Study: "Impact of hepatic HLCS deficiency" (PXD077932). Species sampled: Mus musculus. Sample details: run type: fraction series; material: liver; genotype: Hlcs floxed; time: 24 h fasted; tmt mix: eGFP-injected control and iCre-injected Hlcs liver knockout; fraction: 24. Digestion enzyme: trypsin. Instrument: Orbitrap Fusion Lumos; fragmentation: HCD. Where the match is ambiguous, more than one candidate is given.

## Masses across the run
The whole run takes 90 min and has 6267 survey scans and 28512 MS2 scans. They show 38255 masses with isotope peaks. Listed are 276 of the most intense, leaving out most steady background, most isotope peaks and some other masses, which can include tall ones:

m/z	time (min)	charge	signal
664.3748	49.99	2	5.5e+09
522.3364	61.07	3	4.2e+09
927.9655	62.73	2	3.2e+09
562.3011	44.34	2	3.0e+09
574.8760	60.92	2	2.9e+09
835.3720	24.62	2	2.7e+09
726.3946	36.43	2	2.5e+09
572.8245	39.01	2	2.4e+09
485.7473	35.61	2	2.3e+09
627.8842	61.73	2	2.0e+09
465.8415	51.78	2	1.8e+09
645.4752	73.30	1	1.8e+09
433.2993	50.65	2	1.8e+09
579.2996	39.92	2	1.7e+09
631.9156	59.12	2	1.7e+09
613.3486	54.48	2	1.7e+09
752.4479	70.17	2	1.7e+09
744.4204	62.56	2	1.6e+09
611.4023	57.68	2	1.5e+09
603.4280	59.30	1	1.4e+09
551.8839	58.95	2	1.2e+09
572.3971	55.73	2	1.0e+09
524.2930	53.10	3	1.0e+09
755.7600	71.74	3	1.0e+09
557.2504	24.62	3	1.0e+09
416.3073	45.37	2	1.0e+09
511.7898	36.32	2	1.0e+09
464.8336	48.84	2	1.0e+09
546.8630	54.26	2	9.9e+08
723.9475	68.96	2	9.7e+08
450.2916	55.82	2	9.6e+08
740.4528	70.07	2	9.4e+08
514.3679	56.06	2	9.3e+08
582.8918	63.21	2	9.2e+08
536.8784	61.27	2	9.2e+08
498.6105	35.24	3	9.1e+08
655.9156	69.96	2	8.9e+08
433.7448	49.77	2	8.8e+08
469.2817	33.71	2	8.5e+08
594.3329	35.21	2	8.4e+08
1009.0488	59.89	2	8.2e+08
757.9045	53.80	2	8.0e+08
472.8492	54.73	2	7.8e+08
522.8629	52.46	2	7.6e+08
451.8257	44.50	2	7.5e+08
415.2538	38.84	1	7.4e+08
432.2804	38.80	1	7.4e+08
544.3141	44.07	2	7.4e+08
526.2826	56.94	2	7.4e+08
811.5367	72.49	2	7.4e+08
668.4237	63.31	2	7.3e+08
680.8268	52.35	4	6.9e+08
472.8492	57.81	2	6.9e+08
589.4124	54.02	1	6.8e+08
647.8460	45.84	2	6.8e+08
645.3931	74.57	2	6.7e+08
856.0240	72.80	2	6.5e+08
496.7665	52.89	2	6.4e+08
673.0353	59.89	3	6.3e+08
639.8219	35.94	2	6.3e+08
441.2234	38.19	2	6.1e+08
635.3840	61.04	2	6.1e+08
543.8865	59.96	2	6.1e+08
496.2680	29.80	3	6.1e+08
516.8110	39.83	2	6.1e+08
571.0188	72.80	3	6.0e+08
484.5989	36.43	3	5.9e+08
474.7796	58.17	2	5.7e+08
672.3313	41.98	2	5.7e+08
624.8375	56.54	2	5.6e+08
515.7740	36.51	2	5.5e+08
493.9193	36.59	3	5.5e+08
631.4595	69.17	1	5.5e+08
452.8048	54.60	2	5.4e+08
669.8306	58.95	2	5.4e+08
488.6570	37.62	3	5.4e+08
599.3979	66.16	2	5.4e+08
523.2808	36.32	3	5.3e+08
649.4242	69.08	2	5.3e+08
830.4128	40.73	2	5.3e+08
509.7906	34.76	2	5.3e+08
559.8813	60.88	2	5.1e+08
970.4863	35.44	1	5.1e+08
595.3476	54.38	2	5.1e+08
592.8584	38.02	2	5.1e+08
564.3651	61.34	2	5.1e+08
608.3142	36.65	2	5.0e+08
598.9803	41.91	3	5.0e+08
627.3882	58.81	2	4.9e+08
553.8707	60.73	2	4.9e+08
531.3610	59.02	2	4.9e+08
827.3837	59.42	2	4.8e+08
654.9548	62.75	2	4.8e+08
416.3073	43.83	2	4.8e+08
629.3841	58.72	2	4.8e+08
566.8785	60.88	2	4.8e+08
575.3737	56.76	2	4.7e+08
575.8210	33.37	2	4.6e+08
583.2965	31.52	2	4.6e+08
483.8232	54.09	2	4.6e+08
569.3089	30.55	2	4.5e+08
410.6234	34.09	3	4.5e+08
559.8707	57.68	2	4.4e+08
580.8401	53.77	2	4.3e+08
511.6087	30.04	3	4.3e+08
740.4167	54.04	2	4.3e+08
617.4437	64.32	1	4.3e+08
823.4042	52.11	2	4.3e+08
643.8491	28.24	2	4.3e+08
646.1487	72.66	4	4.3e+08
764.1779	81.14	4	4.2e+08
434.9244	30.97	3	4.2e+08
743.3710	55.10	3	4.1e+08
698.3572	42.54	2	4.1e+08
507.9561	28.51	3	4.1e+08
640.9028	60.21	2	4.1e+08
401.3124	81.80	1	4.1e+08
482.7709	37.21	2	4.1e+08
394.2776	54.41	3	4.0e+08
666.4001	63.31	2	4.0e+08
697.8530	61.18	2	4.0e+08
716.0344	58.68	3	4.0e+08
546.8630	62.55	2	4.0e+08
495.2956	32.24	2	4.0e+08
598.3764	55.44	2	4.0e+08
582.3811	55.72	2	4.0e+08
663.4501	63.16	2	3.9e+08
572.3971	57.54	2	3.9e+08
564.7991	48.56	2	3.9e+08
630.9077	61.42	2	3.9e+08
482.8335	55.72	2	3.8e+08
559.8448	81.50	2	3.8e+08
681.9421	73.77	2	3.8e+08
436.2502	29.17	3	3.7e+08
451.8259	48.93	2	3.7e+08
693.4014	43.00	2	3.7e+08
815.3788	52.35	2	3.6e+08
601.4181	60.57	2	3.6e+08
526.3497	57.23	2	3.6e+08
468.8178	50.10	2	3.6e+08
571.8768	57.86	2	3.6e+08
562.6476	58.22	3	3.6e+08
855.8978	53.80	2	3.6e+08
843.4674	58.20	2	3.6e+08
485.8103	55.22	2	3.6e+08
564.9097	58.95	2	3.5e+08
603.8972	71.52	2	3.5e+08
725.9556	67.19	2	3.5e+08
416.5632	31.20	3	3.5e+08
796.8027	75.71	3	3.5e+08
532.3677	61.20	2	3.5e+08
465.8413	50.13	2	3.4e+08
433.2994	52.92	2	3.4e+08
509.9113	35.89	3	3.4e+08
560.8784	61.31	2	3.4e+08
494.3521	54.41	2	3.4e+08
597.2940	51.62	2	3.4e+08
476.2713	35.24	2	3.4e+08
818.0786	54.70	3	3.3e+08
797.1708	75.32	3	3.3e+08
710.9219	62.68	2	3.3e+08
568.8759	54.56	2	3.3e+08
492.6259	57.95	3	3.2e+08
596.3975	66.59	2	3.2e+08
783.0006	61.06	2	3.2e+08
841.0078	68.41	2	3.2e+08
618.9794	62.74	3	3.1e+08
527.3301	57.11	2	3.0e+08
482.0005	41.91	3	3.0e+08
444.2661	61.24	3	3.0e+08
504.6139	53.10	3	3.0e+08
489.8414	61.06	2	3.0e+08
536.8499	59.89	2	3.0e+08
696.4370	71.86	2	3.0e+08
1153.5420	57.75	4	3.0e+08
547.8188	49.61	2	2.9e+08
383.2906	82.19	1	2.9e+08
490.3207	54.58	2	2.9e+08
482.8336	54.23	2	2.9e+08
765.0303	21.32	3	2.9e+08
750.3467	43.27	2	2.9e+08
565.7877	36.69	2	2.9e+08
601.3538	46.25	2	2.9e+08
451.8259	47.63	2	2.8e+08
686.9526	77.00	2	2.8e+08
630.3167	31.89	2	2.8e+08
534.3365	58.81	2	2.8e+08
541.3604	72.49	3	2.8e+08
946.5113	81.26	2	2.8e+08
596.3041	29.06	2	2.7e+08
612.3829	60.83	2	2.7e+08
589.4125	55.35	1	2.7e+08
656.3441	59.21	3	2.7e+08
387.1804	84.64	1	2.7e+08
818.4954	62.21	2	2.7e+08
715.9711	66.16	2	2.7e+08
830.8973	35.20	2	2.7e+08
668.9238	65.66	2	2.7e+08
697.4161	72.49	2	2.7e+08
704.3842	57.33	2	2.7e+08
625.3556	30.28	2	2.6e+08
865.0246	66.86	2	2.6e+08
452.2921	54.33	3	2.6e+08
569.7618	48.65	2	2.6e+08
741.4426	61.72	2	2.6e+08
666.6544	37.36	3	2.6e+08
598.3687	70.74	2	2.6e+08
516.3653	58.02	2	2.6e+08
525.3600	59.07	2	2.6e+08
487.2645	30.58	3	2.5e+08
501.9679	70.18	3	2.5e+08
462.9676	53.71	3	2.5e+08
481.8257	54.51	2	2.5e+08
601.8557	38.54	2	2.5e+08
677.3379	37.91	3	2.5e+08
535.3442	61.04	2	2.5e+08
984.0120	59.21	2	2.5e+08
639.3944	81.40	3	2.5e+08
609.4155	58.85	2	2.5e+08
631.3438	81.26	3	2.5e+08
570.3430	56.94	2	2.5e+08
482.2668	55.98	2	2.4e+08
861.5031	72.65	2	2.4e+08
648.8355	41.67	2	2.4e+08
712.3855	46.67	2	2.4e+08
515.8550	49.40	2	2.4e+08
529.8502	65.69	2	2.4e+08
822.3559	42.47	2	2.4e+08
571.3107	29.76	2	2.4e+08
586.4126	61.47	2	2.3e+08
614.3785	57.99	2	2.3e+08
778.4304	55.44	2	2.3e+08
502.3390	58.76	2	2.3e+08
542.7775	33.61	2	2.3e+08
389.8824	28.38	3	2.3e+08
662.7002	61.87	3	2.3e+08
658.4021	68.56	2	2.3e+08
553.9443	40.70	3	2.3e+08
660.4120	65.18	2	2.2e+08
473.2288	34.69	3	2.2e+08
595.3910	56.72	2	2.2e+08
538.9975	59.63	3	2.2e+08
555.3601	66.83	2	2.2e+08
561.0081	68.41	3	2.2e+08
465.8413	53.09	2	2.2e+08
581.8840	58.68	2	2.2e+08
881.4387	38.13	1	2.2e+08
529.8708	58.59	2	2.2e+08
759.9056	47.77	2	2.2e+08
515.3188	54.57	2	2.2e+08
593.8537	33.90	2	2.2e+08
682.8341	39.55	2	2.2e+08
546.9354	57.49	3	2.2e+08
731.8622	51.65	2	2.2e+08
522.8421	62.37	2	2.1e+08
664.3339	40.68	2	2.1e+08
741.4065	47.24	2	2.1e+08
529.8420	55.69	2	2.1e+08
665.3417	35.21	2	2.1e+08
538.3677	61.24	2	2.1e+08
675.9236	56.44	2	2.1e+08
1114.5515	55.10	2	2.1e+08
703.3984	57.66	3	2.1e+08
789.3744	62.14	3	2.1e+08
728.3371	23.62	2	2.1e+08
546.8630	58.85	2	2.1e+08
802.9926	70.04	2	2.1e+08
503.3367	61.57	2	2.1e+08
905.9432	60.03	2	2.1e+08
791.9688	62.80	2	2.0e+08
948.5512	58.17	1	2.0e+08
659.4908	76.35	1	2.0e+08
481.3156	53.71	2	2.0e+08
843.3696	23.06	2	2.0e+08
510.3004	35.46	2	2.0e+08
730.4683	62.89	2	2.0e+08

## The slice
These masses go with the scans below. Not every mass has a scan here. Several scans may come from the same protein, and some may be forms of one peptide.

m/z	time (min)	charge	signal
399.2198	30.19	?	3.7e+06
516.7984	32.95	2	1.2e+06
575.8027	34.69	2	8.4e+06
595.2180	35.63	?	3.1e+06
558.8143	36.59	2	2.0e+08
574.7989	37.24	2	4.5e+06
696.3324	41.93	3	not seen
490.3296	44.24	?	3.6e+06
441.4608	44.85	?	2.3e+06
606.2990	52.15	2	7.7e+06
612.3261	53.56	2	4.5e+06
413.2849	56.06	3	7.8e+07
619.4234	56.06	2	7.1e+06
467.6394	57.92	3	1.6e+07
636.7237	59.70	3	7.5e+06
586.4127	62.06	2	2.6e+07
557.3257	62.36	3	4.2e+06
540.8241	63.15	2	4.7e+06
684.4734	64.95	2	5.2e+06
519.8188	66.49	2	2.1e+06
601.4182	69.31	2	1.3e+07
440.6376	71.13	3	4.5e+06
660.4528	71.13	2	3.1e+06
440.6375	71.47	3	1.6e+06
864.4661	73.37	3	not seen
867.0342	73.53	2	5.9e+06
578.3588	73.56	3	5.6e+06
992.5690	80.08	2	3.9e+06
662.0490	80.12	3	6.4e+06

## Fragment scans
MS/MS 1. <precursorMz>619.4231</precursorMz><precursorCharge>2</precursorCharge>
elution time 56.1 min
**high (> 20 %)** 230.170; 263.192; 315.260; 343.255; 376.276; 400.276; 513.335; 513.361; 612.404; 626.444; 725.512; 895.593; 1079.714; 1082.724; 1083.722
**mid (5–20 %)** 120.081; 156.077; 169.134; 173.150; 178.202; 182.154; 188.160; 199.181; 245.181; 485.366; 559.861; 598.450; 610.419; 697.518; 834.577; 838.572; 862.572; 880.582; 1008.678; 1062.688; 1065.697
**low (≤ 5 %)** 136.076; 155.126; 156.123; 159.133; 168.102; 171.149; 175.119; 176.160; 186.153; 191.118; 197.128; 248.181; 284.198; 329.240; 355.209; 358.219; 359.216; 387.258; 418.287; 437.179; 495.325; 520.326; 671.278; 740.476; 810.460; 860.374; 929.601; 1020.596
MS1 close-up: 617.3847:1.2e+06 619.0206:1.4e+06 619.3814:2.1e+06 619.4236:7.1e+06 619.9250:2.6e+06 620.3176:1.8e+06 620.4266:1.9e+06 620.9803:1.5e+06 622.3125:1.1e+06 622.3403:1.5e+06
Matched peaks: 376.276: y1 +K(tmt) | 513.335: y2 +H | 612.404: y3 +V | 838.572: y5 +LI | 895.593: y6 +G | 343.255: b1 +(tmt)-I | 400.276: b2 +G | 513.361: b3 +L | 626.444: b4 +I | 725.512: b5 +V | 862.572: b6 +H | 495.325: y2-H2O | 315.260: a1 | 485.366: a3 | 598.450: a4 | 697.518: a5 | 834.577: a6 | 610.419: parent-H2O++ | 284.198: internal-GLI | 230.170: tag ion
Rank 1: (tmt)-IGLIVHK(tmt) [high, 99%]
Source protein: 4-hydroxy-2-oxoglutarate aldolase, mitochondrial (Hoga1, Q9DCU9)

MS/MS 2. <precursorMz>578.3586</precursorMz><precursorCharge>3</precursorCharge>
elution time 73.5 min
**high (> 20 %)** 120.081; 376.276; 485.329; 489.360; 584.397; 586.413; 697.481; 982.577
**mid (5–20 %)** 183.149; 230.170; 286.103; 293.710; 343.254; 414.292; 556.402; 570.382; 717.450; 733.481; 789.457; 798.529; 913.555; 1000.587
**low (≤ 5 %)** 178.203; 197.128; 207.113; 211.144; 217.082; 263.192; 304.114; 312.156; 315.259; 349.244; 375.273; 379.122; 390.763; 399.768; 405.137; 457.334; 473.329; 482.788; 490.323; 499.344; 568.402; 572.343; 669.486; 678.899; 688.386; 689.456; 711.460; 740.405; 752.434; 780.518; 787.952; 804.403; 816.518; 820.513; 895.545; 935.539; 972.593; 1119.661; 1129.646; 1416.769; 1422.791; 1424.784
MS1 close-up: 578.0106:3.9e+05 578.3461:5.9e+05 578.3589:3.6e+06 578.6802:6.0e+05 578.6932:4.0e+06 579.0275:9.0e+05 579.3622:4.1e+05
Matched peaks: 376.276: y1 +K(tmt) | 489.360: y2 +L | 586.413: y3 +P | 293.710: y3++ | 733.481: y4 +F | 820.513: y5 +S | 935.539: y6 +D | 343.254: b1 +(tmt)-I | 414.292: b2 +A | 485.329: b3 +A | 584.397: b4 +V | 697.481: b5 +L | 798.529: b6 +T | 913.555: b7 +D | 1000.587: b8 +S | 568.402: y3-H2O | 780.518: b6-H2O | 895.545: b7-H2O | 982.577: b8-H2O | 1129.646: b9-H2O | 315.259: a1 | 457.334: a3 | 556.402: a4 | 669.486: a5 | 972.593: a8 | 183.149: internal-PL-CO | 211.144: internal-PL | 217.082: internal-TD | 286.103: internal-TDS-H2O | 304.114: internal-TDS | 120.081: imm(F) | 230.170: tag ion
Rank 1: (tmt)-IAAVLTDSFPLK(tmt) [high, 99%]
Source protein: Alpha-tocopherol transfer protein (Ttpa, Q8BWP5)

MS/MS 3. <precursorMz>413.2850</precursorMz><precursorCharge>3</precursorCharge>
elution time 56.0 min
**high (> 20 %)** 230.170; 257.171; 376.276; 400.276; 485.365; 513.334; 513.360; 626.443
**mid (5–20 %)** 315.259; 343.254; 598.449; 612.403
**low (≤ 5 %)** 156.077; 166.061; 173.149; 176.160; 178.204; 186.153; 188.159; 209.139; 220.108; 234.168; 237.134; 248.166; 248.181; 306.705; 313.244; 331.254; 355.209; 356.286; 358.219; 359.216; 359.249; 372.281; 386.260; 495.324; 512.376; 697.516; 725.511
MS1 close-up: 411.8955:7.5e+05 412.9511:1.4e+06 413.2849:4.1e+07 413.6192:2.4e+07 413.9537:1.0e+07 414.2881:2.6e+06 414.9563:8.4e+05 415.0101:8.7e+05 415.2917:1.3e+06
Same neutral mass as scan 1, at another charge and at about the same time. Recurring here: scan 1's b1, b2, b3, b4, b5, y1, y2 and y3.
Matched peaks: 376.276: y1 +K(tmt) | 513.334: y2 +H | 257.171: y2++ | 612.403: y3 +V | 306.705: y3++ | 343.254: b1 +(tmt)-I | 400.276: b2 +G | 513.360: b3 +L | 626.443: b4 +I | 725.511: b5 +V | 359.249: y1-NH3 | 495.324: y2-H2O | 315.259: a1 | 372.281: a2 | 485.365: a3 | 598.449: a4 | 697.516: a5 | 209.139: internal-VH-CO | 237.134: internal-VH | 230.170: tag ion
Rank 1: (tmt)-IGLIVHK(tmt) [high, 99%]
Source protein: 4-hydroxy-2-oxoglutarate aldolase, mitochondrial (Hoga1, Q9DCU9)

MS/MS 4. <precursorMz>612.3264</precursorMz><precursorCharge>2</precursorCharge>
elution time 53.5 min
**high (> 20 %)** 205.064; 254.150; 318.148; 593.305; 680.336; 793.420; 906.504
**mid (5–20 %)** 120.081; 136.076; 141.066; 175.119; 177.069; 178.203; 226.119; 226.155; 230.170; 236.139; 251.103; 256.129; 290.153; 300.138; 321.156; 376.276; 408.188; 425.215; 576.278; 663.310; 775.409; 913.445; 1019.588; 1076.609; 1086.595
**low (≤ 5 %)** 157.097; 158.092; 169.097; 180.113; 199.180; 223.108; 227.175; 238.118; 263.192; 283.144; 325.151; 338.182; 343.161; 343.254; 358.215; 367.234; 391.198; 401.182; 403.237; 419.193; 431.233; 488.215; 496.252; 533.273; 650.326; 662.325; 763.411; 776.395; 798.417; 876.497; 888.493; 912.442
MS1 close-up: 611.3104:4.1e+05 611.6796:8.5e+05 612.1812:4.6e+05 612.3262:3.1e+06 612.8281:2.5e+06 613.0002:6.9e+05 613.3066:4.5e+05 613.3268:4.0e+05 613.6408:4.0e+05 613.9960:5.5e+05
Matched peaks: 175.119: y1 +R | 338.182: y2 +Y | 425.215: y3 +S | 496.252: y4 +A | 593.305: y5 +P | 680.336: y6 +S | 793.420: y7 +L | 906.504: y8 +I | 1019.588: y9 +L | 1076.609: y10 +G | 205.064: b2 +M(ox)G | 318.148: b3 +L | 431.233: b4 +I | 158.092: y1-NH3 | 321.156: y2-NH3 | 408.188: y3-NH3 | 576.278: y5-NH3 | 662.325: y6-H2O | 663.310: y6-NH3 | 775.409: y7-H2O | 776.395: y7-NH3 | 888.493: y8-H2O | 141.066: b2-CH4SO | 254.150: b3-CH4SO | 300.138: b3-H2O | 367.234: b4-CH4SO | 177.069: a2 | 290.153: a3 | 403.237: a4 | 169.097: internal-PA | 199.180: internal-LI-CO | 223.108: internal-SY-CO | 227.175: internal-LI | 238.118: internal-SPA-H2O | 251.103: internal-SY | 256.129: internal-SPA | 343.161: internal-SPAS | 419.193: internal-PASY | 136.076: imm(Y)
Rank 1: M(ox)GLILSPASYR [high, 99%]
Source protein: Cytochrome P450 2J5 (Cyp2j5, O54749)

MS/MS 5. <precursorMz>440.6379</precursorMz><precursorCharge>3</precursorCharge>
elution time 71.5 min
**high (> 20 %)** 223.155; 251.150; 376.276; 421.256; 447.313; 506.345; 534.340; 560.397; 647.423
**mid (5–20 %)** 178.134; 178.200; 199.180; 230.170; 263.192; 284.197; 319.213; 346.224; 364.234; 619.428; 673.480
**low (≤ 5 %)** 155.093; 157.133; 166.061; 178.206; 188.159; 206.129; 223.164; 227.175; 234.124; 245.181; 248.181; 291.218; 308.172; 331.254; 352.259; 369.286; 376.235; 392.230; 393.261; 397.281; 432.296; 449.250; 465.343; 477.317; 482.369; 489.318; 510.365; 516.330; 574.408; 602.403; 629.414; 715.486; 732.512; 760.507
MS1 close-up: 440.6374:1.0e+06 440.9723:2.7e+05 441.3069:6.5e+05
Matched peaks: 376.276: y1 +K(tmt) | 447.313: y2 +A | 560.397: y3 +I | 673.480: y4 +L | 251.150: b2 +HL | 364.234: b3 +L | 421.256: b4 +G | 534.340: b5 +L | 647.423: b6 +L | 760.507: b7 +L | 346.224: b3-H2O | 516.330: b5-H2O | 629.414: b6-H2O | 223.155: a2 | 393.261: a4 | 506.345: a5 | 619.428: a6 | 732.512: a7 | 199.180: internal-LL-CO | 227.175: internal-LL | 284.197: internal-LLG | 397.281: internal-LLGL | 230.170: tag ion
Rank 1: HLLGLLLIAK(tmt) [high, 99%]
Source protein: Peroxisomal carnitine O-octanoyltransferase (Crot, Q9DC50)

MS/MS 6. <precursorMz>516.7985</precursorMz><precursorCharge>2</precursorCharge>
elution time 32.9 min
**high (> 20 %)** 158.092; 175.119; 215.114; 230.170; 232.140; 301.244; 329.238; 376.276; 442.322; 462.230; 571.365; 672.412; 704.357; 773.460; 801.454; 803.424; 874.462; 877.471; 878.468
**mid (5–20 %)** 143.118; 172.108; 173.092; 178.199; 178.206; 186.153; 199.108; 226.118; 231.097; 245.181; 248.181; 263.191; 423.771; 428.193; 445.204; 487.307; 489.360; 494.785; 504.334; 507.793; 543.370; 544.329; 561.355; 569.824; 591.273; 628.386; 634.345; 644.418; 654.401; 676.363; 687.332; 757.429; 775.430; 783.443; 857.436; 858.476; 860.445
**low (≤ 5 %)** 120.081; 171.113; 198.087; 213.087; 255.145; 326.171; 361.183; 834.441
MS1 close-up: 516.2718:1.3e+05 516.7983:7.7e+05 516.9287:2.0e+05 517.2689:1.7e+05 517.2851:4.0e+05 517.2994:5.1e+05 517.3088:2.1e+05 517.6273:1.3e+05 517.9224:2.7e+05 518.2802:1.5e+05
Matched peaks: 175.119: y1 +R | 232.140: y2 +G | 361.183: y3 +E | 462.230: y4 +T | 591.273: y5 +E | 704.357: y6 +L | 329.238: b1 +(tmt)-V | 442.322: b2 +L | 571.365: b3 +E | 672.412: b4 +T | 801.454: b5 +E | 858.476: b6 +G | 158.092: y1-NH3 | 215.114: y2-NH3 | 445.204: y4-NH3 | 687.332: y6-NH3 | 654.401: b4-H2O | 783.443: b5-H2O | 301.244: a1 | 543.370: a3 | 644.418: a4 | 773.460: a5 | 507.793: parent-H2O++ | 213.087: internal-ET-H2O | 231.097: internal-ET | 230.170: tag ion
Rank 1: (tmt)-VLETEGR [high, 99%]
Source protein: Peroxisomal carnitine O-octanoyltransferase (Crot, Q9DC50)

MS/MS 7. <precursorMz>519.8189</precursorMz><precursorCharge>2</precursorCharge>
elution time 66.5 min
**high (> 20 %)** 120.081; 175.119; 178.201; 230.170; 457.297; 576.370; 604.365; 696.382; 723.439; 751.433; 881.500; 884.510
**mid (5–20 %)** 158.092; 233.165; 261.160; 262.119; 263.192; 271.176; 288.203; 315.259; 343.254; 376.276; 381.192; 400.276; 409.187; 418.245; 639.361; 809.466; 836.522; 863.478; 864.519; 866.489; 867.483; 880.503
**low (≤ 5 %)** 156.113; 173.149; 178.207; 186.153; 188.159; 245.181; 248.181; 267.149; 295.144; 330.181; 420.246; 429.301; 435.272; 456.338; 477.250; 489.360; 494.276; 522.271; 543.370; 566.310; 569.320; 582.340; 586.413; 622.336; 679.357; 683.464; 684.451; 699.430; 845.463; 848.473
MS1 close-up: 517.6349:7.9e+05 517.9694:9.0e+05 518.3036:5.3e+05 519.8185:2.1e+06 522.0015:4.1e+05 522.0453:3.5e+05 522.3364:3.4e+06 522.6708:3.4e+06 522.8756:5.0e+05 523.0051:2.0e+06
Matched peaks: 175.119: y1 +R | 288.203: y2 +I | 435.272: y3 +F | 582.340: y4 +F | 639.361: y5 +G | 696.382: y6 +G | 343.254: b1 +(tmt)-L | 400.276: b2 +G | 457.297: b3 +G | 604.365: b4 +F | 751.433: b5 +F | 864.519: b6 +I | 158.092: y1-NH3 | 271.176: y2-NH3 | 418.245: y3-NH3 | 622.336: y5-NH3 | 679.357: y6-NH3 | 315.259: a1 | 429.301: a3 | 576.370: a4 | 723.439: a5 | 836.522: a6 | 233.165: internal-FI-CO | 261.160: internal-FI | 262.119: internal-GGF | 267.149: internal-FF-CO | 295.144: internal-FF | 409.187: internal-GGFF | 120.081: imm(F) | 230.170: tag ion
Rank 1: (tmt)-LGGFFIR [high, 99%]
Source protein: Glycerol-3-phosphate acyltransferase 1, mitochondrial (Gpam, Q61586)

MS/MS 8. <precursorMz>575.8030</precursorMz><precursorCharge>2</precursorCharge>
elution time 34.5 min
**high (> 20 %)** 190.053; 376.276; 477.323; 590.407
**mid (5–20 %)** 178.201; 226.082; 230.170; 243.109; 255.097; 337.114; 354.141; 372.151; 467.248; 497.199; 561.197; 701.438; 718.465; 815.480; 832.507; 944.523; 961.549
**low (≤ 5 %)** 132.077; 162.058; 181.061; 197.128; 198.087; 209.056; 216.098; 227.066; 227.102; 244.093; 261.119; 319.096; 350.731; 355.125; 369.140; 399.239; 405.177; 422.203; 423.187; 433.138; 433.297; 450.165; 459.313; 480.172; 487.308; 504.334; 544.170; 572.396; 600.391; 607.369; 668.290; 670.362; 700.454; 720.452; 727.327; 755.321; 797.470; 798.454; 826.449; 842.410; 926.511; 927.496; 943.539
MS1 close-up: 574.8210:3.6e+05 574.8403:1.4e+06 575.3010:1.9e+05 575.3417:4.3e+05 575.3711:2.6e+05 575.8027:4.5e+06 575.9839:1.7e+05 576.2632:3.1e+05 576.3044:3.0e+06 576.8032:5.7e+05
Matched peaks: 376.276: y1 +K(tmt) | 477.323: y2 +T | 590.407: y3 +L | 718.465: y4 +Q | 832.507: y5 +N | 961.549: y6 +E | 190.053: b1 +(ac)-M(ox) | 319.096: b2 +E | 433.138: b3 +N | 561.197: b4 +Q | 459.313: y2-H2O | 572.396: y3-H2O | 700.454: y4-H2O | 701.438: y4-NH3 | 350.731: y4-H2O++ | 815.480: y5-NH3 | 943.539: y6-H2O | 944.523: y6-NH3 | 255.097: b2-CH4SO | 369.140: b3-CH4SO | 497.199: b4-CH4SO | 544.170: b4-NH3 | 162.058: a1 | 216.098: internal-EN-CO | 226.082: internal-EN-H2O | 243.109: internal-NQ | 244.093: internal-EN | 354.141: internal-ENQ-H2O | 372.151: internal-ENQ | 230.170: tag ion
Rank 1: (ac)-M(ox)ENQLTK(tmt) [high, 99%]
Source protein: Peroxisomal carnitine O-octanoyltransferase (Crot, Q9DC50)

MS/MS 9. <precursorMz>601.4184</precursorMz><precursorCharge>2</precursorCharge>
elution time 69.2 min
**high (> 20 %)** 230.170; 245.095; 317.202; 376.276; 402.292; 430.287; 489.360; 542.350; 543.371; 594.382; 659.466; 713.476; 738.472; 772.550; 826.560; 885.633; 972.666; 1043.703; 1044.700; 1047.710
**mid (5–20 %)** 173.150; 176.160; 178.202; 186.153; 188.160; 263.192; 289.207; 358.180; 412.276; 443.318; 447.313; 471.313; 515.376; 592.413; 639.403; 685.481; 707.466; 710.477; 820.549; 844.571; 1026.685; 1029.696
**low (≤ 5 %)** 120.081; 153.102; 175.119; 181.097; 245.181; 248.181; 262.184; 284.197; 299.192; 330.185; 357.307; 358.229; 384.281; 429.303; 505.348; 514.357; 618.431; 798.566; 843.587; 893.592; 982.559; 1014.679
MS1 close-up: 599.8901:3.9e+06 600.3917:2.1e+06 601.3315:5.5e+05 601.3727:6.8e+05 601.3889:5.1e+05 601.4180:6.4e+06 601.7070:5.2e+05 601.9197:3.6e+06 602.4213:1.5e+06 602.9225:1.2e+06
Matched peaks: 376.276: y1 +K(tmt) | 489.360: y2 +L | 659.466: y4 +GL | 772.550: y5 +L | 885.633: y6 +I | 443.318: y6++ | 317.202: b1 +(tmt)-S | 430.287: b2 +I | 543.371: b3 +L | 713.476: b5 +GL | 826.560: b6 +L | 412.276: b2-H2O | 289.207: a1 | 402.292: a2 | 515.376: a3 | 685.481: a5 | 798.566: a6 | 592.413: parent-H2O++ | 284.197: internal-ILG | 230.170: tag ion
Rank 1: (tmt)-SILGLLK(tmt) [low, 45%] or something else [low, 55%]
Source protein: Alpha-tocopherol transfer protein (Ttpa, Q8BWP5) (or a close relative), if the peptide is right
Probably co-isolated: (tmt)-AGLAPVPM(ox)IIFAK(tmt) (3+), giving 358.229: b2 | 447.313: y2 | 471.313: b3 | 542.350: b4 | 594.382: y3 | 639.403: b5 | 707.466: y4 | 738.472: b6 | 820.549: y5 | 982.559: b8

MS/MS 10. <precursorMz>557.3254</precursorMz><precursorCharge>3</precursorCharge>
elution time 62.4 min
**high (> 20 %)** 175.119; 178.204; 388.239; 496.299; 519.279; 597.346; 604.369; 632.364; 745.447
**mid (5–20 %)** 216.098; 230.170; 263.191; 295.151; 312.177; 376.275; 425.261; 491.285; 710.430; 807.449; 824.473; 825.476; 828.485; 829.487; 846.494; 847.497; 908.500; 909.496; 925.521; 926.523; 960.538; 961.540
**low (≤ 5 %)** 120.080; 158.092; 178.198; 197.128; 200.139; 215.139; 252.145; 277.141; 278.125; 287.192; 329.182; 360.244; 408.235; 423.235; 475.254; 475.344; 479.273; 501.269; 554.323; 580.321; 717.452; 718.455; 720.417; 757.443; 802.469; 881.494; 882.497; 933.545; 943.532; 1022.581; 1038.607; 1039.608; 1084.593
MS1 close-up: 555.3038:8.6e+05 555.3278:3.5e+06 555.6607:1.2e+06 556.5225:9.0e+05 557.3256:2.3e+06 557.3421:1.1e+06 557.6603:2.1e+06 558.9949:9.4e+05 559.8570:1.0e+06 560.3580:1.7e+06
Matched peaks: 175.119: y1 +R | 312.177: y2 +H | 425.261: y3 +L | 496.299: y4 +A | 597.346: y5 +T | 710.430: y6 +L | 824.473: y7 +N | 925.521: y8 +T | 1038.607: y9 +L | 287.192: b1 +(tmt)-G | 388.239: b2 +T | 519.279: b3 +M | 632.364: b4 +I | 745.447: b5 +L | 846.494: b6 +T | 960.538: b7 +N | 158.092: y1-NH3 | 295.151: y2-NH3 | 408.235: y3-NH3 | 479.273: y4-NH3 | 580.321: y5-NH3 | 807.449: y7-NH3 | 908.500: y8-NH3 | 501.269: b3-H2O | 828.485: b6-H2O | 360.244: a2 | 491.285: a3 | 604.369: a4 | 717.452: a5 | 197.128: internal-LT-H2O | 215.139: internal-LT | 216.098: internal-TN | 329.182: internal-LTN | 423.235: internal-TALH | 230.170: tag ion | 825.476: y7 isotope
Rank 1: (tmt)-GTMILTNLTALHR [high, 99%]
Source protein: Cytochrome P450 2J5 (Cyp2j5, O54749)

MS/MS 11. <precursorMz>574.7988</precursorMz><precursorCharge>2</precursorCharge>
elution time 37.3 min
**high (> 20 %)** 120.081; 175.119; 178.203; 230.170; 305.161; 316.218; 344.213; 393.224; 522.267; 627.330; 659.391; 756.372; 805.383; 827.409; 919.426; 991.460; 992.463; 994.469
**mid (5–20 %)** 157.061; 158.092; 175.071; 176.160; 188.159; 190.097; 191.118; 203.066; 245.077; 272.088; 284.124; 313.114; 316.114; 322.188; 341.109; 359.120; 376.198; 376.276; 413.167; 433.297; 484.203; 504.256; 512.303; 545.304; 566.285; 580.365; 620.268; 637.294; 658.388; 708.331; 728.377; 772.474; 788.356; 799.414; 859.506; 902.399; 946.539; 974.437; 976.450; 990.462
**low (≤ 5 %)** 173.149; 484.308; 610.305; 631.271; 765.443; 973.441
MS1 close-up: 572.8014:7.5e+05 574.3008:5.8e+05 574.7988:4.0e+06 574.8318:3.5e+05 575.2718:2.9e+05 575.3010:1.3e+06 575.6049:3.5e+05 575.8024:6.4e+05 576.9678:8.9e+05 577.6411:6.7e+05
Matched peaks: 175.119: y1 +R | 322.188: y2 +F | 393.224: y3 +A | 522.267: y4 +E | 637.294: y5 +D | 708.331: y6 +A | 805.383: y7 +P | 344.213: b1 +(tmt)-N | 512.303: b3 +PA | 627.330: b4 +D | 756.372: b5 +E | 827.409: b6 +A | 158.092: y1-NH3 | 305.161: y2-NH3 | 376.198: y3-NH3 | 504.256: y4-H2O | 620.268: y5-NH3 | 788.356: y7-NH3 | 610.305: b4-NH3 | 316.218: a1 | 484.308: a3 | 728.377: a5 | 799.414: a6 | 566.285: parent-NH3++ | 245.077: internal-DE | 284.124: internal-PAD | 316.114: internal-ADE | 413.167: internal-PADE | 484.203: internal-PADEA | 631.271: internal-PADEAF | 120.081: imm(F) | 230.170: tag ion
Rank 1: (tmt)-NPADEAFR [high, 99%]
Source protein: Glycerol-3-phosphate acyltransferase 1, mitochondrial (Gpam, Q61586)

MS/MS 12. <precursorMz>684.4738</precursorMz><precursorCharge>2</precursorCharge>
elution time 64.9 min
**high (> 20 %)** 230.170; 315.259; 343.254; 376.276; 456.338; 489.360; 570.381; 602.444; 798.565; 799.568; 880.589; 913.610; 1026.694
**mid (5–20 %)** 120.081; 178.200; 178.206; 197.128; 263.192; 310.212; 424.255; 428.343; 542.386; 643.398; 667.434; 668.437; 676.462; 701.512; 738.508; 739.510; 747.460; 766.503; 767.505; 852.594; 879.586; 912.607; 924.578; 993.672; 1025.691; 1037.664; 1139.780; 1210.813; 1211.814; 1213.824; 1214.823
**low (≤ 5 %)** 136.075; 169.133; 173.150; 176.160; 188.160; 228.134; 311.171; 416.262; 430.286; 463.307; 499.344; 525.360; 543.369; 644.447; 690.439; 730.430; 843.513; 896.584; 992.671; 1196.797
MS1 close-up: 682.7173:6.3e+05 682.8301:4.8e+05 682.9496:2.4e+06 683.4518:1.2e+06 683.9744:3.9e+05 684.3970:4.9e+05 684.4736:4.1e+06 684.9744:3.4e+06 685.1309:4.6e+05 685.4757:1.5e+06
Matched peaks: 376.276: y1 +K(tmt) | 489.360: y2 +I | 602.444: y3 +I | 701.512: y4 +V | 798.565: y5 +P | 912.607: y6 +N | 1025.691: y7 +L | 343.254: b1 +(tmt)-I | 456.338: b2 +L | 570.381: b3 +N | 667.434: b4 +P | 766.503: b5 +V | 879.586: b6 +I | 992.671: b7 +I | 315.259: a1 | 428.343: a2 | 542.386: a3 | 738.508: a5 | 169.133: internal-PV-CO | 197.128: internal-PV | 228.134: internal-LN | 310.212: internal-PVI | 311.171: internal-NPV | 424.255: internal-LNPV | 230.170: tag ion
Rank 1: (tmt)-ILNPVIIK(tmt) [high, 99%]
Source protein: Lactosylceramide alpha-2,3-sialyltransferase (St3gal5, O88829)

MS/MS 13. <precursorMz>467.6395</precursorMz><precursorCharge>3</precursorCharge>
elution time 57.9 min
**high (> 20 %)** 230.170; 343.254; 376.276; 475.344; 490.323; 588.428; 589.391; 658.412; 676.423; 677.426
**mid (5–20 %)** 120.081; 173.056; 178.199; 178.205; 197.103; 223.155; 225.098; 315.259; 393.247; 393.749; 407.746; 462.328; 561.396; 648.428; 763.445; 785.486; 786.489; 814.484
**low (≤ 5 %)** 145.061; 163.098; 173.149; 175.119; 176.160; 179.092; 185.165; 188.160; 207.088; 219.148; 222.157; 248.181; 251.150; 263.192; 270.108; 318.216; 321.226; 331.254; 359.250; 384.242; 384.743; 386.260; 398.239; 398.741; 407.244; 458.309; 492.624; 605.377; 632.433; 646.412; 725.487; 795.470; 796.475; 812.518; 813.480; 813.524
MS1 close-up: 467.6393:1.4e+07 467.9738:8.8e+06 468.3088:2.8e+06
Matched peaks: 376.276: y1 +K(tmt) | 475.344: y2 +V | 588.428: y3 +I | 725.487: y4 +H | 812.518: y5 +S | 343.254: b1 +(tmt)-L | 490.323: b2 +F | 589.391: b3 +V | 676.423: b4 +S | 813.480: b5 +H | 407.244: b5++ | 359.250: y1-NH3 | 658.412: b4-H2O | 795.470: b5-H2O | 398.239: b5-H2O++ | 315.259: a1 | 462.328: a2 | 561.396: a3 | 648.428: a4 | 785.486: a5 | 197.103: internal-SH-CO | 207.088: internal-SH-H2O | 223.155: internal-HI-CO | 225.098: internal-SH | 251.150: internal-HI | 120.081: imm(F) | 230.170: tag ion
Rank 1: (tmt)-LFVSHIVK(tmt) [high, 99%]
Source protein: Cytochrome P450 2J5 (Cyp2j5, O54749)

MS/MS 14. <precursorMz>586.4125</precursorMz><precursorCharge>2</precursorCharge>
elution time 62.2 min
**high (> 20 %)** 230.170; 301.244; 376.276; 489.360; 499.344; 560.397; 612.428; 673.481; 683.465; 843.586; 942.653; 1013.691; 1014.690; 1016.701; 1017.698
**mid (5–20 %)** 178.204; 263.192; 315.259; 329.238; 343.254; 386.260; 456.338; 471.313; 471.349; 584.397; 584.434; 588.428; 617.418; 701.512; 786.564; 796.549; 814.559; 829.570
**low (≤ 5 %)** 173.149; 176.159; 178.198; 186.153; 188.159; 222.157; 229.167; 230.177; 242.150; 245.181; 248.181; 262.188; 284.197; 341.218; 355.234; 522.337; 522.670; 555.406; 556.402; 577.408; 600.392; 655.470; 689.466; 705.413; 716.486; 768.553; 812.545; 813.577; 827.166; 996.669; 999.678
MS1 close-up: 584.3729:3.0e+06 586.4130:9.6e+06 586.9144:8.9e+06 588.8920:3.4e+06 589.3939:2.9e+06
Matched peaks: 376.276: y1 +K(tmt) | 489.360: y2 +L | 560.397: y3 +A | 673.481: y4 +I | 786.564: y5 +L | 843.586: y6 +G | 329.238: b1 +(tmt)-V | 386.260: b2 +G | 499.344: b3 +L | 612.428: b4 +I | 683.465: b5 +A | 796.549: b6 +L | 655.470: y4-H2O | 301.244: a1 | 471.349: a3 | 584.434: a4 | 768.553: a6 | 577.408: parent-H2O++ | 284.197: internal-GLI | 355.234: internal-GLIA | 230.170: tag ion
Rank 1: (tmt)-VGLIALK(tmt) [high, 99%]
Source protein: Large ribosomal subunit protein uL3m (Mrpl3, Q99N95)
Probably co-isolated: (tmt)-IIAGLVK(tmt) (2+), giving 456.338: b2 | 584.397: b4 | 588.428: y3 | 716.486: y5 | 829.570: y6

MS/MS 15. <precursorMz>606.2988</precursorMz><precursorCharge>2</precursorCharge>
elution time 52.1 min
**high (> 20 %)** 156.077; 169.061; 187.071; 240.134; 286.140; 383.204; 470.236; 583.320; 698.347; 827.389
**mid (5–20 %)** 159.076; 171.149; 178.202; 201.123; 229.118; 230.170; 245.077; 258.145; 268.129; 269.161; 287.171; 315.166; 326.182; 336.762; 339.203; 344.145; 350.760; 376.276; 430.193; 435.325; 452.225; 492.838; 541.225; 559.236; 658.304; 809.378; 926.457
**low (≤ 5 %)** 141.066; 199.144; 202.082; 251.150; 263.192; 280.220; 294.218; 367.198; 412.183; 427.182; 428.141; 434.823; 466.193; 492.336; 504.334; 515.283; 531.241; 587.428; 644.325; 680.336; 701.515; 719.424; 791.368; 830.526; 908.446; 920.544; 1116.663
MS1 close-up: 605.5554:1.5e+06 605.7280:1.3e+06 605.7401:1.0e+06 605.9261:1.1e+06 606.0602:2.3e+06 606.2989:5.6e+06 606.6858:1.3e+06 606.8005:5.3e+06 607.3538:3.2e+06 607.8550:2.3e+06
Matched peaks: 156.077: y1 +H | 269.161: y2 +I | 326.182: y3 +G | 383.204: y4 +G | 470.236: y5 +S | 583.320: y6 +L | 698.347: y7 +D | 827.389: y8 +E | 926.457: y9 +V | 187.071: b2 +EG | 286.140: b3 +V | 251.150: y2-H2O | 452.225: y5-H2O | 680.336: y7-H2O | 809.378: y8-H2O | 908.446: y9-H2O | 169.061: b2-H2O | 268.129: b3-H2O | 367.198: b4-H2O | 159.076: a2 | 258.145: a3 | 171.149: internal-VV-CO | 199.144: internal-VV | 201.123: internal-LS | 202.082: internal-SGG | 229.118: internal-VE | 245.077: internal-ED | 315.166: internal-LSGG | 344.145: internal-VED
Rank 1: EGVVEDLSGGIH [high, 99%]
Source protein: Lactosylceramide alpha-2,3-sialyltransferase (St3gal5, O88829)

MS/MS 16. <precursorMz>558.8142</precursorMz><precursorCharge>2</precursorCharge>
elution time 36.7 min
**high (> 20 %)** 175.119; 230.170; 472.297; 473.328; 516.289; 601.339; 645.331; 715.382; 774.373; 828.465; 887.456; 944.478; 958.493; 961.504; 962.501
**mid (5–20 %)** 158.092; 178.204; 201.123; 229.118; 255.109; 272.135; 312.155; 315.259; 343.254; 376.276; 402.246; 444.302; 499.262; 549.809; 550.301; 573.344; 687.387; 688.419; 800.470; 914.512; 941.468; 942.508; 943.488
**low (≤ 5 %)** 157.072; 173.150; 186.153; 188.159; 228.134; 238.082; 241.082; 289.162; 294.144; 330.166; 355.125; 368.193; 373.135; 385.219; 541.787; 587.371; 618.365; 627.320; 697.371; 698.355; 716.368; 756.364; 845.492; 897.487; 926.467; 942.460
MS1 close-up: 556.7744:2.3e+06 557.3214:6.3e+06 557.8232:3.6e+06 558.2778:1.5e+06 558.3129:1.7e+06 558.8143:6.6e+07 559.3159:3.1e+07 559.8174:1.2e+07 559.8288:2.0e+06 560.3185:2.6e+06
Matched peaks: 175.119: y1 +R | 289.162: y2 +N | 402.246: y3 +L | 516.289: y4 +N | 645.331: y5 +E | 774.373: y6 +E | 343.254: b1 +(tmt)-L | 472.297: b2 +E | 601.339: b3 +E | 715.382: b4 +N | 828.465: b5 +L | 942.508: b6 +N | 158.092: y1-NH3 | 272.135: y2-NH3 | 385.219: y3-NH3 | 499.262: y4-NH3 | 627.320: y5-H2O | 756.364: y6-H2O | 697.371: b4-H2O | 698.355: b4-NH3 | 315.259: a1 | 444.302: a2 | 573.344: a3 | 687.387: a4 | 800.470: a5 | 914.512: a6 | 549.809: parent-H2O++ | 550.301: parent-NH3++ | 228.134: internal-NL | 355.125: internal-EEN-H2O | 373.135: internal-EEN | 230.170: tag ion
Rank 1: (tmt)-LEENLNR [high, 99%]
Source protein: 4-hydroxy-2-oxoglutarate aldolase, mitochondrial (Hoga1, Q9DCU9) (or a close relative)

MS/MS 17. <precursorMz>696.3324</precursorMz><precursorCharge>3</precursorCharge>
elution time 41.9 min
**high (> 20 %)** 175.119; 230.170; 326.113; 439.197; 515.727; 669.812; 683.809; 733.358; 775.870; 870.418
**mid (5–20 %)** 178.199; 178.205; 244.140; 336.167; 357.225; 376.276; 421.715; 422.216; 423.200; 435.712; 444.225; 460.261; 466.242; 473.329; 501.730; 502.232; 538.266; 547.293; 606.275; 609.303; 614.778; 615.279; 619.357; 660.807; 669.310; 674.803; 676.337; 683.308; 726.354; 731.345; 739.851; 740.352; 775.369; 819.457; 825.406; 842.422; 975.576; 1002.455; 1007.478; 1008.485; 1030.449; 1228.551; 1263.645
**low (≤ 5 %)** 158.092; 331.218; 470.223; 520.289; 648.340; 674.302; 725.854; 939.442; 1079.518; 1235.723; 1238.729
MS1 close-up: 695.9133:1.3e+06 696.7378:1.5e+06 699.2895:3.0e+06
Matched peaks: 175.119: y1 +R | 326.113: y2 +C(triox) | 439.197: y3 +L | 538.266: y4 +V | 609.303: y5 +A | 331.218: b1 +(tmt)-T | 460.261: b2 +E | 547.293: b3 +S | 676.337: b4 +E | 733.358: b5 +G | 870.418: b6 +H | 435.712: b6++ | 1030.449: b7 +C(cam) | 515.727: b7++ | 1228.551: b9 +PT | 614.778: b9++ | 683.308: b10++ +H | 739.851: b11++ +I | 775.369: b12++ +A | 158.092: y1-NH3 | 842.422: y7-NH3 | 421.715: y7-NH3++ | 669.310: y11-NH3++ | 674.302: b10-H2O++ | 648.340: a4 | 1002.455: a7 | 336.167: internal-PTH | 520.289: internal-PTHIA | 619.357: internal-PTHIAV | 230.170: tag ion | 615.279: b9++ isotope
Rank 1: (tmt)-TESEGHC(cam)PTHIAVLC(triox)R [fairly high, 90%]
Source protein: Peroxisomal carnitine O-octanoyltransferase (Crot, Q9DC50)

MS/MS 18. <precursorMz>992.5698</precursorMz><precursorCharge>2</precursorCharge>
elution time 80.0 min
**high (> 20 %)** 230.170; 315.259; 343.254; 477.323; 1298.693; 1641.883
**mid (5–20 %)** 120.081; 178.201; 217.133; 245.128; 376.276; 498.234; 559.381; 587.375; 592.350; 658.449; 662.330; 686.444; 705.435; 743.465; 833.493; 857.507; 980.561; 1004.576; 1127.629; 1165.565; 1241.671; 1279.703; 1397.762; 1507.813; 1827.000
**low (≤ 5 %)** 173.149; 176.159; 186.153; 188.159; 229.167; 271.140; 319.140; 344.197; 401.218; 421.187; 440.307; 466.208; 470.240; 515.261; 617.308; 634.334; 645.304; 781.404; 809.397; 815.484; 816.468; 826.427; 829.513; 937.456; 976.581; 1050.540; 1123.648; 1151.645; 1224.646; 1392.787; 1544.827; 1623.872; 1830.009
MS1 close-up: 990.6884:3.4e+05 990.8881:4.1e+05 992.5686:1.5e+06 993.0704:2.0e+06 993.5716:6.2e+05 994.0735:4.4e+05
Matched peaks: 376.276: y1 +K(tmt) | 477.323: y2 +T | 592.350: y3 +D | 705.435: y4 +I | 833.493: y5 +Q | 980.561: y6 +F | 1127.629: y7 +F | 1241.671: y8 +N | 1298.693: y9 +G | 1397.762: y10 +V | 1544.827: y11 +F | 1641.883: y12 +P | 343.254: b1 +(tmt)-L | 440.307: b2 +P | 587.375: b3 +F | 686.444: b4 +V | 743.465: b5 +G | 857.507: b6 +N | 1004.576: b7 +F | 1151.645: b8 +F | 1279.703: b9 +Q | 1392.787: b10 +I | 1507.813: b11 +D | 815.484: y5-H2O | 816.468: y5-NH3 | 1224.646: y8-NH3 | 1623.872: y12-H2O | 315.259: a1 | 559.381: a3 | 658.449: a4 | 829.513: a6 | 976.581: a7 | 1123.648: a8 | 217.133: internal-PF-CO | 245.128: internal-PF | 271.140: internal-VGN | 319.140: internal-GNF | 344.197: internal-PFV | 401.218: internal-PFVG | 466.208: internal-GNFF | 515.261: internal-PFVGN | 662.330: internal-PFVGNF | 120.081: imm(F) | 230.170: tag ion
Rank 1: (tmt)-LPFVGNFFQIDTK(tmt) [high, 99%]
Source protein: Cytochrome P450 2J5 (Cyp2j5, O54749)

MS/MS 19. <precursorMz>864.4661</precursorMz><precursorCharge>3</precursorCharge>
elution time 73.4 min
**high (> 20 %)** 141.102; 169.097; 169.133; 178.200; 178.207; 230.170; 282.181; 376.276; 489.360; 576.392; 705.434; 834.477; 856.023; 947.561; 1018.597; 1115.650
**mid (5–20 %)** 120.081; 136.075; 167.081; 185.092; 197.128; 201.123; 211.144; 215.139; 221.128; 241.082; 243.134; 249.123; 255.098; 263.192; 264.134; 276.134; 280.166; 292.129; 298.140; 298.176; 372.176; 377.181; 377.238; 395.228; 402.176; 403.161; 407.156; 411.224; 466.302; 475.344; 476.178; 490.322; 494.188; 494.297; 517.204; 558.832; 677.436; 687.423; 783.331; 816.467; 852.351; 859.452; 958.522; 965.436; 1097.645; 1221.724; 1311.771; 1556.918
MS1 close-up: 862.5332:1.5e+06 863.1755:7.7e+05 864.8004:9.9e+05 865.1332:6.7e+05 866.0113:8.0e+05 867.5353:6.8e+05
Matched peaks: 376.276: y1 +K(tmt) | 489.360: y2 +L | 576.392: y3 +S | 705.434: y4 +E | 834.477: y5 +E | 947.561: y6 +L | 1018.597: y7 +A | 1115.650: y8 +P | 1311.771: y10 +PV | 249.123: b2 +TF | 377.181: b3 +Q | 783.331: b6 +YQD | 687.423: y4-H2O | 816.467: y5-H2O | 1097.645: y8-H2O | 852.351: b7-H2O | 965.436: b8-H2O | 221.128: a2 | 141.102: internal-PA-CO | 167.081: internal-PS-H2O | 169.097: internal-PA | 169.133: internal-PV-CO | 185.092: internal-PS | 197.128: internal-PV | 201.123: internal-SL | 211.144: internal-LP | 215.139: internal-LE-CO | 243.134: internal-LE | 264.134: internal-QY-CO | 276.134: internal-FQ | 280.166: internal-SLP-H2O | 282.181: internal-PAL | 292.129: internal-QY | 298.176: internal-SLP | 372.176: internal-LEE | 395.228: internal-PSLP | 407.156: internal-YQD | 411.224: internal-PALE | 494.188: internal-YQDS | 494.297: internal-PSLPV | 120.081: imm(F) | 136.075: imm(Y) | 230.170: tag ion
Rank 1: TFQYQDSLPSLPVPALEESLK(tmt) [high, 99%]
Source protein: Peroxisomal carnitine O-octanoyltransferase (Crot, Q9DC50)

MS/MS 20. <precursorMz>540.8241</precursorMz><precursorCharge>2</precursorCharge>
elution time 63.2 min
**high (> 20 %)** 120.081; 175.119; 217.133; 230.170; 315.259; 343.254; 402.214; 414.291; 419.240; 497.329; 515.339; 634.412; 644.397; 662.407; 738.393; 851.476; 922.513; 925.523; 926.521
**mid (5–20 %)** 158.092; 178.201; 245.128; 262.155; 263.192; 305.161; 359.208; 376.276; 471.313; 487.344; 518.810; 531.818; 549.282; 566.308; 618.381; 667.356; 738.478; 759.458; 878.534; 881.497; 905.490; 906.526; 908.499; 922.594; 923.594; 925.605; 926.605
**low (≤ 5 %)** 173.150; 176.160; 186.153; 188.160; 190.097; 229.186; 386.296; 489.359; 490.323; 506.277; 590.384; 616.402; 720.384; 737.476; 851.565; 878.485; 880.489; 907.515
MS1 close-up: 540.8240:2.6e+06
Matched peaks: 175.119: y1 +R | 419.240: y3 +PF | 566.308: y4 +F | 667.356: y5 +T | 738.393: y6 +A | 343.254: b1 +(tmt)-L | 414.291: b2 +A | 515.339: b3 +T | 662.407: b4 +F | 759.458: b5 +P | 906.526: b6 +F | 158.092: y1-NH3 | 305.161: y2-NH3 | 402.214: y3-NH3 | 549.282: y4-NH3 | 720.384: y6-H2O | 497.329: b3-H2O | 644.397: b4-H2O | 315.259: a1 | 386.296: a2 | 487.344: a3 | 634.412: a4 | 878.534: a6 | 531.818: parent-H2O++ | 217.133: internal-FP-CO | 245.128: internal-FP | 120.081: imm(F) | 230.170: tag ion
Rank 1: (tmt)-LATFPFR [high, 99%]
Source protein: 4-hydroxy-2-oxoglutarate aldolase, mitochondrial (Hoga1, Q9DCU9)

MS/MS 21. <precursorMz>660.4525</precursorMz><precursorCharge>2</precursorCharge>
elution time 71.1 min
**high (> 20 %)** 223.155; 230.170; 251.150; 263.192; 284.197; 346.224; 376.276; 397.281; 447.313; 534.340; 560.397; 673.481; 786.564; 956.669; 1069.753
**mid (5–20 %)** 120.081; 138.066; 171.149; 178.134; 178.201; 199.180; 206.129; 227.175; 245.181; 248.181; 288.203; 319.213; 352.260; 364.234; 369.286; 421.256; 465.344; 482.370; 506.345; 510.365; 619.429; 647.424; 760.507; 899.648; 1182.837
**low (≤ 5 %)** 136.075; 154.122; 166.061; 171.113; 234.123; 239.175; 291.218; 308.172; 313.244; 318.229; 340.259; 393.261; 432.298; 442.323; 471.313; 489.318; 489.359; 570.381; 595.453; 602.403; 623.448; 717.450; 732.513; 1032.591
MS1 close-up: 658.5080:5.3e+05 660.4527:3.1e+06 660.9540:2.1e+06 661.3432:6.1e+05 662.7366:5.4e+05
Same neutral mass as scan 5, at another charge and at about the same time. Shared peaks include scan 5's b4, b5, b6, b7, y1, y2, y3 and y4.
Matched peaks: 376.276: y1 +K(tmt) | 447.313: y2 +A | 560.397: y3 +I | 673.481: y4 +L | 786.564: y5 +L | 899.648: y6 +L | 956.669: y7 +G | 1069.753: y8 +L | 1182.837: y9 +L | 251.150: b2 +HL | 364.234: b3 +L | 421.256: b4 +G | 534.340: b5 +L | 647.424: b6 +L | 760.507: b7 +L | 346.224: b3-H2O | 223.155: a2 | 393.261: a4 | 506.345: a5 | 619.429: a6 | 732.513: a7 | 171.113: internal-LG | 199.180: internal-LL-CO | 227.175: internal-LL | 284.197: internal-LLG | 340.259: internal-LLL | 397.281: internal-LLGL | 230.170: tag ion
Rank 1: HLLGLLLIAK(tmt) [high, 99%]
Source protein: Peroxisomal carnitine O-octanoyltransferase (Crot, Q9DC50)

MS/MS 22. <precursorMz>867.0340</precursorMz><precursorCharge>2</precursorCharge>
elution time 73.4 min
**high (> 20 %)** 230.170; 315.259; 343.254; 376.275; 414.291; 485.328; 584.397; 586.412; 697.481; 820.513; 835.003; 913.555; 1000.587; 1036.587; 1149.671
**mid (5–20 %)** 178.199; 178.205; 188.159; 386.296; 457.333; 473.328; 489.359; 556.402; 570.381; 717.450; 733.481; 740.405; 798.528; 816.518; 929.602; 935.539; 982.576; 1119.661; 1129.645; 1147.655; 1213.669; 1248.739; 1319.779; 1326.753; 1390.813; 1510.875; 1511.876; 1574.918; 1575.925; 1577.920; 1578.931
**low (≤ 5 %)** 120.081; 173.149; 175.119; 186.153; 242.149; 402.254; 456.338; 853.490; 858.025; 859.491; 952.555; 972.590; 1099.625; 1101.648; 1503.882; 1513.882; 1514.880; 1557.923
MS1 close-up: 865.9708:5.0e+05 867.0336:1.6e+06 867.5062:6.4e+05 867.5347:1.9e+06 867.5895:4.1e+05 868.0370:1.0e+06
The same neutral mass as scan 2, at another charge and at about the same time. Recurring here: scan 2's b7, b8, y1, y2, y3, y4, y5 and y6.
Matched peaks: 376.275: y1 +K(tmt) | 489.359: y2 +L | 586.412: y3 +P | 733.481: y4 +F | 820.513: y5 +S | 935.539: y6 +D | 1036.587: y7 +T | 1149.671: y8 +L | 1248.739: y9 +V | 1319.779: y10 +A | 1390.813: y11 +A | 343.254: b1 +(tmt)-I | 414.291: b2 +A | 485.328: b3 +A | 584.397: b4 +V | 697.481: b5 +L | 798.528: b6 +T | 913.555: b7 +D | 1000.587: b8 +S | 1147.655: b9 +F | 982.576: b8-H2O | 1129.645: b9-H2O | 315.259: a1 | 386.296: a2 | 457.333: a3 | 556.402: a4 | 972.590: a8 | 1119.661: a9 | 858.025: parent-H2O++ | 242.149: internal-AAV | 120.081: imm(F) | 230.170: tag ion
Rank 1: (tmt)-IAAVLTDSFPLK(tmt) [high, 99%]
Source protein: Alpha-tocopherol transfer protein (Ttpa, Q8BWP5)

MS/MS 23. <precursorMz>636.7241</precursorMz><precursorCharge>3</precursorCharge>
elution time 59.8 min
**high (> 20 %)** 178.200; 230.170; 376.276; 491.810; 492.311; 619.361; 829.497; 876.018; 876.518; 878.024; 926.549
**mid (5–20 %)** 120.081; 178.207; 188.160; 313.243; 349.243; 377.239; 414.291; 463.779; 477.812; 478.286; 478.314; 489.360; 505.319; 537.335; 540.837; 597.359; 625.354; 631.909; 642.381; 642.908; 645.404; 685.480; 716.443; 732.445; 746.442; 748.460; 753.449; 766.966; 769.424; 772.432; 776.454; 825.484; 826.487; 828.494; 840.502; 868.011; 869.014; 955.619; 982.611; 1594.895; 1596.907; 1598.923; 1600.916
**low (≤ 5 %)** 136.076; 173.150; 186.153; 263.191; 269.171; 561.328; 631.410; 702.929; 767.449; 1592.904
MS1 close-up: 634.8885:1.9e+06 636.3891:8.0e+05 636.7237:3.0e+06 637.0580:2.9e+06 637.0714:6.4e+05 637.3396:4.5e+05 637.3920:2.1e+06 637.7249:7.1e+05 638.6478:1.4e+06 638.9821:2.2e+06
Matched peaks: 376.276: y1 +K(tmt) | 505.319: y2 +E | 619.361: y3 +N | 732.445: y4 +I | 829.497: y5 +P | 926.549: y6 +P | 463.779: y6++ | 377.239: b1 +(tmt)-F | 478.286: b2 +T | 625.354: b3 +F | 982.611: b4 +K(tmt) | 491.810: b4++ | 645.404: b7++ +PPI | 349.243: a1 | 597.359: a3 | 120.081: imm(F) | 230.170: tag ion | 492.311: b4++ isotope
Rank 1: (tmt)-FTFK(tmt)PPINEK(tmt) [high, 99%]
Source protein: Cytochrome P450 2J5 (Cyp2j5, O54749)

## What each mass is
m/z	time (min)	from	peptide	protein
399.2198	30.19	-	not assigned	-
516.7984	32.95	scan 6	(tmt)-VLETEGR	Crot
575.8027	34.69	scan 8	(ac)-M(ox)ENQLTK(tmt)	Crot
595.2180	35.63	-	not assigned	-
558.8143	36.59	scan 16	(tmt)-LEENLNR	Hoga1 (or a close relative)
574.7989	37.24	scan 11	(tmt)-NPADEAFR	Gpam
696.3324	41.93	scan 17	(tmt)-TESEGHC(cam)PTHIAVLC(triox)R	Crot
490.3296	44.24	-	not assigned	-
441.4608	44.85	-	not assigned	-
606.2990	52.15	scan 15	EGVVEDLSGGIH	St3gal5
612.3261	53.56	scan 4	M(ox)GLILSPASYR	Cyp2j5
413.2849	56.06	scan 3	(tmt)-IGLIVHK(tmt)	Hoga1
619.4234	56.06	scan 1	(tmt)-IGLIVHK(tmt)	Hoga1
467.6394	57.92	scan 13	(tmt)-LFVSHIVK(tmt)	Cyp2j5
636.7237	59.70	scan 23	(tmt)-FTFK(tmt)PPINEK(tmt)	Cyp2j5
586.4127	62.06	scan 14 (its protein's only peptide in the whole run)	(tmt)-VGLIALK(tmt)	Mrpl3 (rests on one peptide)
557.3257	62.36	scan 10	(tmt)-GTMILTNLTALHR	Cyp2j5
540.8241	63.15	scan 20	(tmt)-LATFPFR	Hoga1
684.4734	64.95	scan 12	(tmt)-ILNPVIIK(tmt)	St3gal5
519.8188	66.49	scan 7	(tmt)-LGGFFIR	Gpam
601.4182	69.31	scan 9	(tmt)-SILGLLK(tmt) (only a guess)	Ttpa (or a close relative), if the peptide is right
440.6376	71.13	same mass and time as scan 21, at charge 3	HLLGLLLIAK(tmt)	Crot
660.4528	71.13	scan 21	HLLGLLLIAK(tmt)	Crot
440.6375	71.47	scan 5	HLLGLLLIAK(tmt)	Crot
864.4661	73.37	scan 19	TFQYQDSLPSLPVPALEESLK(tmt)	Crot
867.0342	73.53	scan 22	(tmt)-IAAVLTDSFPLK(tmt)	Ttpa
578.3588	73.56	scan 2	(tmt)-IAAVLTDSFPLK(tmt)	Ttpa
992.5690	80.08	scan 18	(tmt)-LPFVGNFFQIDTK(tmt)	Cyp2j5
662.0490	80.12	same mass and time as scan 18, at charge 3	(tmt)-LPFVGNFFQIDTK(tmt)	Cyp2j5

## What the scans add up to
- Scans 1, 3, 16 and 20: 3 peptides of 4-hydroxy-2-oxoglutarate aldolase, mitochondrial (Hoga1, Q9DCU9). These scans cover residues 51-64 and 199-205 of its 321 residues. 1 of the peptides could also come from a close relative.
- Scans 4, 10, 13, 18 and 23: 5 peptides of Cytochrome P450 2J5 (Cyp2j5, O54749). These scans cover residues 50-62, 256-263, 397-409, 468-477 and 484-494 of its 501 residues.
- Scans 5, 6, 8, 17, 19 and 21: 5 peptides of Peroxisomal carnitine O-octanoyltransferase (Crot, Q9DC50). These scans cover residues 1-7, 13-33, 182-197, 346-352 and 506-515 of its 612 residues.
- Scans 7 and 11: 2 peptides of Glycerol-3-phosphate acyltransferase 1, mitochondrial (Gpam, Q61586). These scans cover residues 271-277 and 454-461 of its 827 residues.
- Scans 12 and 15: 2 peptides of Lactosylceramide alpha-2,3-sialyltransferase (St3gal5, O88829). These scans cover residues 307-314 and 403-414 of its 414 residues.